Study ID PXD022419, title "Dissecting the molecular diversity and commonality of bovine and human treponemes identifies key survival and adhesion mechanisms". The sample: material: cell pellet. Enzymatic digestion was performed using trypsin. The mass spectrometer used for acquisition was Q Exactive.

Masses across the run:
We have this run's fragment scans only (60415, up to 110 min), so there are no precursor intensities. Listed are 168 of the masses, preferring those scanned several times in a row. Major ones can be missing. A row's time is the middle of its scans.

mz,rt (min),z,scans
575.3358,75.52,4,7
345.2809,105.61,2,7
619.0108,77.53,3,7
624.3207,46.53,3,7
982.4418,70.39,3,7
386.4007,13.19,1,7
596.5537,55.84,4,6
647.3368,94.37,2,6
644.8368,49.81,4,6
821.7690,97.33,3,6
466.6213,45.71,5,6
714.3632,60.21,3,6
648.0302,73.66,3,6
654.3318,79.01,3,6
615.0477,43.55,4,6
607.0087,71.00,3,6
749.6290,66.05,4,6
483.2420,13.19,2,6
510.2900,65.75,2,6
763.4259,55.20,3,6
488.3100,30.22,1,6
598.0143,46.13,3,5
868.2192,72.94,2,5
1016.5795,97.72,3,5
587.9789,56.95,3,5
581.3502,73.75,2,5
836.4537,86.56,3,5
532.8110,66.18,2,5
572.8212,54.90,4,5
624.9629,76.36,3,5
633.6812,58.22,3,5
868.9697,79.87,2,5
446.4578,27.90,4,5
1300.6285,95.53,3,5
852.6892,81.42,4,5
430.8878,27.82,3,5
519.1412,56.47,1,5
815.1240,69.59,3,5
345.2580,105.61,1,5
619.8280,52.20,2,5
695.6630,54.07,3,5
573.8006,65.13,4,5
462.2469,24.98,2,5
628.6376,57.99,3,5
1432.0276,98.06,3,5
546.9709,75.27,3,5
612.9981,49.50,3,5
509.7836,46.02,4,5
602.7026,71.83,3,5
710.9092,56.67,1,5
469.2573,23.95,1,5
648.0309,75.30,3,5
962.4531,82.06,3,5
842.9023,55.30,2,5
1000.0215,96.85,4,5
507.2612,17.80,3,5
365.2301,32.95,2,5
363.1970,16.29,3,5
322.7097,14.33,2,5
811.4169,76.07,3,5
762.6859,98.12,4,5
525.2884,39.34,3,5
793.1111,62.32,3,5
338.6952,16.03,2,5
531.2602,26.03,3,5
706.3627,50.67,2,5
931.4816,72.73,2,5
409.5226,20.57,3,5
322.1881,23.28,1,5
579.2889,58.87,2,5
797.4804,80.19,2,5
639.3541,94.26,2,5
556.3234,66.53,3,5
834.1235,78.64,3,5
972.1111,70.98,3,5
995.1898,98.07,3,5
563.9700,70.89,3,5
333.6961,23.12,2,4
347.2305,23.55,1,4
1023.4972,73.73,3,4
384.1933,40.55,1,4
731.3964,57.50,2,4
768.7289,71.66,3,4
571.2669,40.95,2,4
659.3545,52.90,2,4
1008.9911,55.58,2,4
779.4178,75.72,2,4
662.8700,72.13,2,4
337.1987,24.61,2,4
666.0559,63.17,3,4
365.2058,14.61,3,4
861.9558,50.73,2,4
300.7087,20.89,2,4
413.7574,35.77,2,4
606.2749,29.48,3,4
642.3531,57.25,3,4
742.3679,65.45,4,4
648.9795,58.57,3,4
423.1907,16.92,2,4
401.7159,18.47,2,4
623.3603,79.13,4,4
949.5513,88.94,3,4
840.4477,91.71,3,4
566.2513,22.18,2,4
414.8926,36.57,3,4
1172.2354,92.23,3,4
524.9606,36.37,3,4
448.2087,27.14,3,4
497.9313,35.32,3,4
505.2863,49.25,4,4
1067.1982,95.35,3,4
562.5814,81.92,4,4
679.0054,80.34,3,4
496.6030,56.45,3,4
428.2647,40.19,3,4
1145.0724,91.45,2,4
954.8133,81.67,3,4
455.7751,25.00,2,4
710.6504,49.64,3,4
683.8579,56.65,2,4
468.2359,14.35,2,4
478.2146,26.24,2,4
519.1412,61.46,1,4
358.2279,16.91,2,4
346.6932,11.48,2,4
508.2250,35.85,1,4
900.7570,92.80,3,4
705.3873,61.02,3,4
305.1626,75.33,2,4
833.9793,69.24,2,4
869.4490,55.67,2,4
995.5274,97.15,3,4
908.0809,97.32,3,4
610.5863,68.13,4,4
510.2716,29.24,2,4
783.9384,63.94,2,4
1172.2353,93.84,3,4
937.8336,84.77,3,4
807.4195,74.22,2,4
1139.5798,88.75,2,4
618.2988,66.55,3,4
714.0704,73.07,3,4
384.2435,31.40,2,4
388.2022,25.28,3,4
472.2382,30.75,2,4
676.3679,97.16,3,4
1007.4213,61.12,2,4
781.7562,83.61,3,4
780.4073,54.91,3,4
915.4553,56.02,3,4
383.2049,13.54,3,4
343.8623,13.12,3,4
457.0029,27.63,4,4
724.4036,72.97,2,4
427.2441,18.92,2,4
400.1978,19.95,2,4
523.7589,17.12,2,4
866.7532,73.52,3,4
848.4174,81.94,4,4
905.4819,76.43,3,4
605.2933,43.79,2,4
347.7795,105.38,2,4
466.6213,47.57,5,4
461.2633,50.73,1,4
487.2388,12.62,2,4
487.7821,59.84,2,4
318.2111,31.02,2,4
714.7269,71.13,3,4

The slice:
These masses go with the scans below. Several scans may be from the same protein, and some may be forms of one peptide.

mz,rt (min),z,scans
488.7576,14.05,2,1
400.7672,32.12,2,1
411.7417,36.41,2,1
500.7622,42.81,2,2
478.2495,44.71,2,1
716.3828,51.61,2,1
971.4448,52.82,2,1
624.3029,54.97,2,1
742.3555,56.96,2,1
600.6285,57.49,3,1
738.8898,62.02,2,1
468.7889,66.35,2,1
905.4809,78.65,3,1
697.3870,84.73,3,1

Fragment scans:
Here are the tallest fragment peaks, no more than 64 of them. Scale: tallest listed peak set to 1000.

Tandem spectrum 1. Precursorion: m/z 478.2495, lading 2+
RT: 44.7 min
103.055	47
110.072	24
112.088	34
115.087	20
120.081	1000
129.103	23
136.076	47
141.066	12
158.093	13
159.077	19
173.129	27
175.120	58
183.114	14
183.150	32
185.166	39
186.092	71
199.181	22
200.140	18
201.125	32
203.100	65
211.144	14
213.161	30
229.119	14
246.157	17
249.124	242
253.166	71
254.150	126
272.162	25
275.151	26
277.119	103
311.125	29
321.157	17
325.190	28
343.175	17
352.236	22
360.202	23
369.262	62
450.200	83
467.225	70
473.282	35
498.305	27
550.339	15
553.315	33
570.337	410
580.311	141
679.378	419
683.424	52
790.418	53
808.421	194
Peaks accounted for:
ion	m/z
y(2)	311.125
y(3)	467.225
y(4)	580.311
y(5)	679.378
b(2)	277.119
y(3)-NH3	450.200
a(2)	249.124
VI-CO internal	185.166
EV-CO internal	201.125
VI internal	213.161
EV internal	229.119
VIR internal	369.262
EVIR internal	498.305
Imm-R-NH3	112.088
Imm-F	120.081
Imm-Y	136.076
Call: FEVIRYE
Probability correct: 99%
Protein: AmmeMemoRadiSam system protein A (amrA, A0AAE6M994, Treponema phagedenis)
Likely also present: ASLLPLNAR [z=2] - b(2) 159.077, y(1) 175.120, y(2) 246.157, b(3) 272.162, y(3) 360.202, y(4) 473.282, y(5) 570.337, y(6) 683.424

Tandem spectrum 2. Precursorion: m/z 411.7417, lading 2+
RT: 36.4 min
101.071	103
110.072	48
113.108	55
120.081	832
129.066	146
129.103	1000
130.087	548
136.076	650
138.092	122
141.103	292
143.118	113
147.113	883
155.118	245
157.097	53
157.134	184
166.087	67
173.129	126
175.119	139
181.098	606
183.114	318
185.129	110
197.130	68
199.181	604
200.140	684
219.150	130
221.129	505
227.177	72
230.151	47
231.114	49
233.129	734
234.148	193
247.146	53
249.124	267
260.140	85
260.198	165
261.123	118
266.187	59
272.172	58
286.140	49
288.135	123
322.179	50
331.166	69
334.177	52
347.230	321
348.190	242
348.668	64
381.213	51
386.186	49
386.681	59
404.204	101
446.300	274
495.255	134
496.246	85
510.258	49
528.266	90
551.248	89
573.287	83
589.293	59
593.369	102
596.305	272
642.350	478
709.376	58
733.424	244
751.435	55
Peaks accounted for:
ion	m/z
y(1)	147.113
y(2)	260.198
y(3)	347.230
y(4)	446.300
y(5)	593.369
y(7)	751.435
b(2)	129.066
y(1)-H2O	129.103
y(1)-NH3	130.087
y(7)-H2O	733.424
a(2)	101.071
FVS internal	334.177
TFV internal	348.190
Imm-F	120.081
Call: AGTFVSLK
Probability correct: 98%
Protein: AmmeMemoRadiSam system protein A (amrA, A0AAE6M994, Treponema phagedenis)

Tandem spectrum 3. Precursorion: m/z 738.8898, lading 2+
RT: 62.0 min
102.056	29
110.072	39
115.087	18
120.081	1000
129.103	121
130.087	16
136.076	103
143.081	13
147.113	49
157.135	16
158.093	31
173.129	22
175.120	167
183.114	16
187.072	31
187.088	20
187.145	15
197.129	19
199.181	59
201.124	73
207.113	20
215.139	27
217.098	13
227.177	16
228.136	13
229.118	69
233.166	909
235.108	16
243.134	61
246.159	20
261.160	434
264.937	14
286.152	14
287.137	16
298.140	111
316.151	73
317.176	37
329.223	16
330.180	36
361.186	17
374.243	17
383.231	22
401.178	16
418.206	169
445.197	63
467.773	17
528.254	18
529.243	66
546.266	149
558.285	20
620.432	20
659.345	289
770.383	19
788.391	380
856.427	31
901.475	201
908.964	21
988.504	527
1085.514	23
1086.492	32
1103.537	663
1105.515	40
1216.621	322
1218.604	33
Peaks accounted for:
ion	m/z
y(1)	175.120
y(3)	361.186
y(4)	418.206
y(5)	546.266
y(6)	659.345
y(6)^2	330.180
y(7)	788.391
y(8)	901.475
y(9)	988.504
y(10)	1103.537
y(11)	1216.621
b(2)	261.160
b(3)	374.243
y(1)-NH3	158.093
y(2)-H2O	286.152
y(2)-NH3	287.137
y(4)-NH3	401.178
y(5)-H2O	528.254
y(5)-NH3	529.243
y(7)-H2O	770.383
y(10)-H2O	1085.514
a(2)	233.166
SL-CO internal	173.129
SL-H2O internal	183.114
GE internal	187.072
LI-CO internal	199.181
SL internal	201.124
LE-CO internal	215.139
LI internal	227.177
ID internal	229.118
LE internal	243.134
IDS-H2O internal	298.140
IDS internal	316.151
DSLE internal	445.197
Imm-E	102.056
Imm-F	120.081
Call: FLIDSLELQGGER
Probability correct: 99%
Protein: Ribosomal RNA small subunit methyltransferase A (rsmA, A0A0B7GT92, Treponema phagedenis)

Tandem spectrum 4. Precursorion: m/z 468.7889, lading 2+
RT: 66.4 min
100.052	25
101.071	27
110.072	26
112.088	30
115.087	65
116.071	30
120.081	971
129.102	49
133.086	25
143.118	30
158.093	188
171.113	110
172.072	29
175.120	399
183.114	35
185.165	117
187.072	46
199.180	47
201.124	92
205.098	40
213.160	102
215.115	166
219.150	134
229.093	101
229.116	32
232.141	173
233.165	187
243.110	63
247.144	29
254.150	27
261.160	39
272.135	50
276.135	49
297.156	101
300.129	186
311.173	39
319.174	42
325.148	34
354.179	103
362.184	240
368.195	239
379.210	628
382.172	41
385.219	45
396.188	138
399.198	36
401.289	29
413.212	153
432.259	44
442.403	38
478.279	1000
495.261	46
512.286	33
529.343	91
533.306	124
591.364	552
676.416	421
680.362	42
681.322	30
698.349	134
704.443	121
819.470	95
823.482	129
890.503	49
Peaks accounted for:
ion	m/z
y(1)	175.120
y(3)	401.289
y(4)	529.343
y(5)	676.416
y(6)	823.482
b(2)	261.160
y(1)-NH3	158.093
a(2)	233.165
Imm-Q	101.071
Imm-R-NH3	112.088
Imm-F	120.081
Call: LFFQLLR
Probability correct: 98%
Protein: Ribosomal RNA small subunit methyltransferase A (rsmA, A0A0B7GT92, Treponema phagedenis)
Likely also present: LGGNAVADIIVFGR [z=3] - b(2) 171.113, y(2) 232.141, y(3) 379.210, b(5) 413.212, y(4) 478.279, b(6) 512.286, y(5) 591.364, b(8) 698.349, y(6) 704.443, y(7) 819.470

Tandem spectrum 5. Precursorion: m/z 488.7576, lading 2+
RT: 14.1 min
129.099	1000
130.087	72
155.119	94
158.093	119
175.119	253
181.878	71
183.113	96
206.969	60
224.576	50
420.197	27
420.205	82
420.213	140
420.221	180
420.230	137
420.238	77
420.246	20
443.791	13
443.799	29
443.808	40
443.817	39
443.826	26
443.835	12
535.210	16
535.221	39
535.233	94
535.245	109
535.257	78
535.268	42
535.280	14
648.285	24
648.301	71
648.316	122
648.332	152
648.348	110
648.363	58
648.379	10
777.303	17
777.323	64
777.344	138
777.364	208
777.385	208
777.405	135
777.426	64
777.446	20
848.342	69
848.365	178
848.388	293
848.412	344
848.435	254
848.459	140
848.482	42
Peaks accounted for:
ion	m/z
y(1)	175.119
y(4)	420.221
y(5)	535.245
y(6)	648.332
y(7)	777.364
y(8)	848.412
y(1)-NH3	158.093
b(2)-NH3	183.113
Call: KAEIDSSAR
Probability correct: 99%
Protein: Ribosomal RNA small subunit methyltransferase A (rsmA, A0A0B7GT92, Treponema phagedenis)

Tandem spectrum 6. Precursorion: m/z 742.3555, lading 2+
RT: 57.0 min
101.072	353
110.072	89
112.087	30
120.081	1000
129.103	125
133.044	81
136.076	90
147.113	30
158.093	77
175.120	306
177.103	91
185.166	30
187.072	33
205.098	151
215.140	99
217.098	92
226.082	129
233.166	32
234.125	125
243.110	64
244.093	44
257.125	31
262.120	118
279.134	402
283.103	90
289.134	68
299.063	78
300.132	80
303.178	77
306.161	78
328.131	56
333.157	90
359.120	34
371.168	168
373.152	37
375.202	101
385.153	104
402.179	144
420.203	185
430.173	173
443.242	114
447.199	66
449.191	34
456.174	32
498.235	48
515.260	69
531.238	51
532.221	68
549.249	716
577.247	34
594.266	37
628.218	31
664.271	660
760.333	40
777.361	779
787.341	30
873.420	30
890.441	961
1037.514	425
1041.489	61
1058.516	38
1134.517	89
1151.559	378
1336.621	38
Peaks accounted for:
ion	m/z
y(1)	175.120
y(2)	306.161
y(3)	420.203
y(4)	549.249
y(5)	664.271
y(6)	777.361
y(7)	890.441
y(8)	1037.514
y(9)	1151.559
y(11)	1336.621
b(2)	205.098
b(3)	333.157
b(4)	447.199
b(5)	594.266
y(1)-NH3	158.093
y(2)-NH3	289.134
y(4)-H2O	531.238
y(4)-NH3	532.221
y(6)-NH3	760.333
y(7)-NH3	873.420
y(9)-NH3	1134.517
b(4)-NH3	430.173
b(5)-NH3	577.247
a(2)	177.103
EN-H2O internal	226.082
NF-CO internal	234.125
QN internal	243.110
EN internal	244.093
NF internal	262.120
GQN internal	300.132
DEN internal	359.120
NFL internal	375.202
Imm-Q	101.072
Imm-R-NH3	112.087
Imm-F	120.081
Call: FGQNFLIDENMR
Probability correct: 99%
Protein: Ribosomal RNA small subunit methyltransferase A (rsmA, A0A0B7GT92, Treponema phagedenis)

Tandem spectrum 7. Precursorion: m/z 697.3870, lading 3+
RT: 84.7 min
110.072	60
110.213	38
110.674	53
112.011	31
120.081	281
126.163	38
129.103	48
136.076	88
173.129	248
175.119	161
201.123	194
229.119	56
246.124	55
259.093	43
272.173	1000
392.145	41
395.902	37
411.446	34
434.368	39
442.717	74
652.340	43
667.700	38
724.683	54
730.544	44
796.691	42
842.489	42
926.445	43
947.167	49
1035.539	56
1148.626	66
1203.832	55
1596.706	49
Peaks accounted for:
ion	m/z
y(1)	175.119
y(2)	272.173
b(2)	201.123
b(9)	1035.539
a(2)	173.129
VE internal	229.119
EE internal	259.093
Imm-H	110.072
Call: SIVEEIIHNAVSAALRDPR
Probability correct: 55%
Protein: AmmeMemoRadiSam system protein A (amrA, A0AAE6M994, Treponema phagedenis), if the peptide is right

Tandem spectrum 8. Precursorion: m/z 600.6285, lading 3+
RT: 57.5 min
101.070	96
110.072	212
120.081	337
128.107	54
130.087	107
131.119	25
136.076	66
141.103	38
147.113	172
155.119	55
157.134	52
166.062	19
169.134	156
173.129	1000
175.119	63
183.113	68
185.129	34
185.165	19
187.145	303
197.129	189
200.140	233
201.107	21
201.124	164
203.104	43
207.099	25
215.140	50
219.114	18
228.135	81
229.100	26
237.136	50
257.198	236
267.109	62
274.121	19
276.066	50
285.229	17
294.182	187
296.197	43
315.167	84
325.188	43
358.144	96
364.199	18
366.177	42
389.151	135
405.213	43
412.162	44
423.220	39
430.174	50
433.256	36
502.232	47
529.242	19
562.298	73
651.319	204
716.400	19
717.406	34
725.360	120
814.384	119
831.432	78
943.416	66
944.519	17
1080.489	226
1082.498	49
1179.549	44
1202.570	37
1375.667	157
Peaks accounted for:
ion	m/z
y(1)	147.113
y(3)	423.220
y(9)^2	529.242
b(2)	274.121
b(3)	389.151
b(4)	502.232
y(1)-NH3	130.087
y(3)-H2O	405.213
b(6)-H2O	725.360
Imm-Q	101.070
Imm-F	120.081
Call: IC[+57.0215]DIIQSGNFTQFEK
Probability correct: 90%
Protein: AmmeMemoRadiSam system protein A (amrA, A0AAE6M994, Treponema phagedenis)

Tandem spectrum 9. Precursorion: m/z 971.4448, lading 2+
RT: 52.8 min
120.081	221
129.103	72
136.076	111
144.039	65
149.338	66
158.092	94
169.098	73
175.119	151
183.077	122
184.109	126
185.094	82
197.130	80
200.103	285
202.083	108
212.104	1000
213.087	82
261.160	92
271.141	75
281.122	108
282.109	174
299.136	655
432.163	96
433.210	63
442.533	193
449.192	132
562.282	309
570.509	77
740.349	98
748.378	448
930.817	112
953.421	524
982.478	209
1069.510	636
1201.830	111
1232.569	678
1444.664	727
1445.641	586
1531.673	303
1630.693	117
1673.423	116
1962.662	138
Peaks accounted for:
ion	m/z
y(1)	175.119
y(3)	449.192
y(4)	562.282
y(6)	748.378
y(8)	982.478
y(9)	1069.510
y(10)	1232.569
y(12)	1444.664
y(13)	1531.673
b(2)	200.103
y(1)-NH3	158.092
y(3)-NH3	432.163
b(2)-NH3	183.077
PN-CO internal	184.109
SP internal	185.094
NS internal	202.083
PN internal	212.104
PD internal	213.087
PNS-H2O internal	281.122
PNS internal	299.136
Imm-F	120.081
Imm-Y	136.076
Call: AQPNSPDYSSFSVLC[+57.0215]NR
Probability correct: 99%
Protein: Ribosomal RNA small subunit methyltransferase A (rsmA, A0A0B7GT92, Treponema phagedenis)

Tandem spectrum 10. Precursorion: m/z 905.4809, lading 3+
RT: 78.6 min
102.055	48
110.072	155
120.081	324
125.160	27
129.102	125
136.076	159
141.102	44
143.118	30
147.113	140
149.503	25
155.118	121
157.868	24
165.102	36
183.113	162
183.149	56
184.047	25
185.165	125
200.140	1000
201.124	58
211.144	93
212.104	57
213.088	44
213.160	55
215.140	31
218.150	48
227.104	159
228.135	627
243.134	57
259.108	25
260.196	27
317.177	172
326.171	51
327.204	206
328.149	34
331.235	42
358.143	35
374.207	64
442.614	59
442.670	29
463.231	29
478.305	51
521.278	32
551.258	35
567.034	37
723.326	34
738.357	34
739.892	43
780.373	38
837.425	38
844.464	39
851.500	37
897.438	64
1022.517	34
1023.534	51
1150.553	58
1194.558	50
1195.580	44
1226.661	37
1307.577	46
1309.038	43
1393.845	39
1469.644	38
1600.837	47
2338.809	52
Peaks accounted for:
ion	m/z
y(1)	147.113
y(2)	218.150
y(3)	331.235
y(4)	478.305
y(7)	851.500
y(15)^2	844.464
b(2)	228.135
b(3)	327.204
y(1)-H2O	129.102
y(2)-NH3	201.124
a(2)	200.140
PL-CO internal	183.149
IV-CO internal	185.165
PL internal	211.144
IV internal	213.160
IE-CO internal	215.140
PE internal	227.104
IE internal	243.134
PLD internal	326.171
ETP internal	328.149
PEM internal	358.143
PLY internal	374.207
PLDH internal	463.231
PLYF internal	521.278
Imm-E	102.055
Imm-H	110.072
Imm-F	120.081
Imm-Y	136.076
Call: NIVIETPEMPLDHGAFVPLYFIAK
Probability correct: 85%
Protein: AmmeMemoRadiSam system protein A (amrA, A0AAE6M994, Treponema phagedenis)

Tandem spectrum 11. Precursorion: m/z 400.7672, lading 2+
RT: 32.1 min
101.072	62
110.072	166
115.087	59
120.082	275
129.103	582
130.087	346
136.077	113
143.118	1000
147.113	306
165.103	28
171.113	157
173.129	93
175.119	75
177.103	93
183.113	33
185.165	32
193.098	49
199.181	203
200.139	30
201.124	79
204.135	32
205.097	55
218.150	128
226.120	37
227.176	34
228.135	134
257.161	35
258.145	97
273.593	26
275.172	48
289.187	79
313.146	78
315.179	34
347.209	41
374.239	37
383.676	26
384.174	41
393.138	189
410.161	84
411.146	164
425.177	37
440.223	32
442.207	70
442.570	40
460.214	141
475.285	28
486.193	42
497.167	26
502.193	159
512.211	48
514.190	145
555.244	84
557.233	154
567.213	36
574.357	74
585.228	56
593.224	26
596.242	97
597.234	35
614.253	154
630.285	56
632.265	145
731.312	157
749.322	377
Peaks accounted for:
ion	m/z
y(1)	147.113
y(2)	275.172
y(3)	374.239
y(4)	475.285
y(5)	574.357
b(2)	227.176
y(1)-H2O	129.103
y(1)-NH3	130.087
y(2)-H2O	257.161
y(2)-NH3	258.145
a(2)	199.181
Imm-Q	101.072
Call: LLVTVQK
Probability correct: 80%
Protein: Ribosomal RNA small subunit methyltransferase A (rsmA, A0A0B7GT92, Treponema phagedenis), if the peptide is right

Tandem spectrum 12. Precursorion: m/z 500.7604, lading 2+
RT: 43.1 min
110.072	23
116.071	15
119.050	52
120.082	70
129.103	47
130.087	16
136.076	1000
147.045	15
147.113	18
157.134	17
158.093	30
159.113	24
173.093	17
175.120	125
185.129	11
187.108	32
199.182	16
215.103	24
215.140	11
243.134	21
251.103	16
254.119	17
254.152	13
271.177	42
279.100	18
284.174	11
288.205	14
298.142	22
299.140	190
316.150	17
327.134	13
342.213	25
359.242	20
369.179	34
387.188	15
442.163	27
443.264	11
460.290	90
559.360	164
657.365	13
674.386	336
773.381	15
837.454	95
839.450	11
Peaks accounted for:
ion	m/z
y(1)	175.120
y(2)	288.205
y(3)	359.242
y(4)	460.290
y(5)	559.360
y(6)	674.386
y(7)	837.454
b(2)	327.134
b(3)	442.163
y(1)-NH3	158.093
y(2)-NH3	271.177
y(3)-NH3	342.213
y(4)-NH3	443.264
y(6)-NH3	657.365
a(2)	299.140
AL-CO internal	157.134
TA internal	173.093
AL internal	185.129
DV-CO internal	187.108
DV internal	215.103
YD-CO internal	251.103
YD internal	279.100
DVT-H2O internal	298.142
DVT internal	316.150
DVTA internal	387.188
Imm-Y	136.076
Call: YYDVTALR
Probability correct: 99%
Protein: Ribosomal RNA small subunit methyltransferase A (rsmA, A0A0B7GT92, Treponema phagedenis)

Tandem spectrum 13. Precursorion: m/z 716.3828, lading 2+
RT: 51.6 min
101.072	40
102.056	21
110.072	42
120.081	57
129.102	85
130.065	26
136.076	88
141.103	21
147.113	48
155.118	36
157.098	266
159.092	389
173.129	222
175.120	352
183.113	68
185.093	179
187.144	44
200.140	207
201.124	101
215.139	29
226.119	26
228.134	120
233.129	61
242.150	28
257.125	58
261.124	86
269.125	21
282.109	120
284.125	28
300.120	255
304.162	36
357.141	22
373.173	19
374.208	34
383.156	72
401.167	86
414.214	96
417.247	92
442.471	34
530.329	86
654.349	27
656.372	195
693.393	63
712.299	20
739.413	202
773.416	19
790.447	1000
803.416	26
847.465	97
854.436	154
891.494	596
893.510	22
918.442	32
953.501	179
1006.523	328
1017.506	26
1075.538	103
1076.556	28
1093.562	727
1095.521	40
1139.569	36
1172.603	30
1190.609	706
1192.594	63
Peaks accounted for:
ion	m/z
y(1)	175.120
y(2)	304.162
y(3)	417.247
y(4)	530.329
y(5)	693.393
y(6)	790.447
y(7)	891.494
y(8)	1006.523
y(9)	1093.562
y(10)	1190.609
b(3)	242.150
y(6)-NH3	773.416
y(9)-H2O	1075.538
y(10)-H2O	1172.603
a(2)	101.072
PS-CO internal	157.098
PS internal	185.093
PY-CO internal	233.129
PY internal	261.124
PSD-H2O internal	282.109
PSD internal	300.120
PYI internal	374.208
PSDT internal	401.167
Imm-E	102.056
Imm-Y	136.076
Call: AGIPSDTPYILER
Probability correct: 99%
Protein: AmmeMemoRadiSam system protein A (amrA, A0AAE6M994, Treponema phagedenis)

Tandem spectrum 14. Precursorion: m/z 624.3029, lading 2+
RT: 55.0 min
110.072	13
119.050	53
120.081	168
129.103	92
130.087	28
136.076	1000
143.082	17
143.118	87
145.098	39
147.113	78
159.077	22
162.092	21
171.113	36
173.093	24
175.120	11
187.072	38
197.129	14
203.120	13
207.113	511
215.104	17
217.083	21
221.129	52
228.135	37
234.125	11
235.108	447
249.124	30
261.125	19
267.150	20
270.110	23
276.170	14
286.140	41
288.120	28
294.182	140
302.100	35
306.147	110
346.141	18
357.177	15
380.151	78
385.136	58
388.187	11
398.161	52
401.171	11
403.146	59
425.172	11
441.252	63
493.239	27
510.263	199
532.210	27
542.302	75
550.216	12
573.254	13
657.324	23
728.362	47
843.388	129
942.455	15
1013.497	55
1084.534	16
Peaks accounted for:
ion	m/z
y(1)	147.113
y(2)	294.182
y(3)	441.252
y(4)	542.302
y(5)	657.324
y(6)	728.362
y(7)	843.388
y(8)	942.455
y(9)	1013.497
y(10)	1084.534
b(2)	235.108
b(3)	306.147
y(1)-H2O	129.103
y(1)-NH3	130.087
y(2)-H2O	276.170
a(2)	207.113
AA internal	143.082
AV-CO internal	143.118
DA-CO internal	159.077
AV internal	171.113
DA internal	187.072
VD internal	215.104
DT internal	217.083
TF-CO internal	221.129
TF internal	249.124
ADT-H2O internal	270.110
AVD internal	286.140
ADT internal	288.120
DAD internal	302.100
AAVD internal	357.177
VDAD internal	401.171
DADT internal	403.146
Imm-F	120.081
Imm-Y	136.076
Call: YAAVDADTFFK
Probability correct: 99%
Protein: Ribosomal RNA small subunit methyltransferase A (rsmA, A0A0B7GT92, Treponema phagedenis)

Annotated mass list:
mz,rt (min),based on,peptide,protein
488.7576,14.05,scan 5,KAEIDSSAR,rsmA
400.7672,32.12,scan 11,LLVTVQK (uncertain),"rsmA, if the peptide is right"
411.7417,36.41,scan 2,AGTFVSLK,amrA
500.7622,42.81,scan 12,YYDVTALR,rsmA
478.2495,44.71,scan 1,FEVIRYE,amrA
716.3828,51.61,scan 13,AGIPSDTPYILER,amrA
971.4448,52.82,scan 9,AQPNSPDYSSFSVLC[+57.0215]NR,rsmA
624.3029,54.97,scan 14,YAAVDADTFFK,rsmA
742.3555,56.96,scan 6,FGQNFLIDENMR,rsmA
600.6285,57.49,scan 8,IC[+57.0215]DIIQSGNFTQFEK,amrA
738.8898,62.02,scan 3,FLIDSLELQGGER,rsmA
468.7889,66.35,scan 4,LFFQLLR,rsmA
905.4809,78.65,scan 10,NIVIETPEMPLDHGAFVPLYFIAK,amrA
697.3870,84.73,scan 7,SIVEEIIHNAVSAALRDPR (uncertain),"amrA, if the peptide is right"

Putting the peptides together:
- Scans 1, 2, 8, 10 and 13: 5 peptides of AmmeMemoRadiSam system protein A (amrA, A0AAE6M994, Treponema phagedenis). These scans cover residues 113-136, 205-219, 327-334 and 440-459 of its 459 residues. Scan 7 may belong here too.
- Scans 3, 4, 5, 6, 9, 12 and 14: 7 peptides of Ribosomal RNA small subunit methyltransferase A (rsmA, A0A0B7GT92, Treponema phagedenis). These scans cover residues 27-38, 40-52, 160-184, 218-224 and 248-267 of its 287 residues. Scan 11 may belong here too.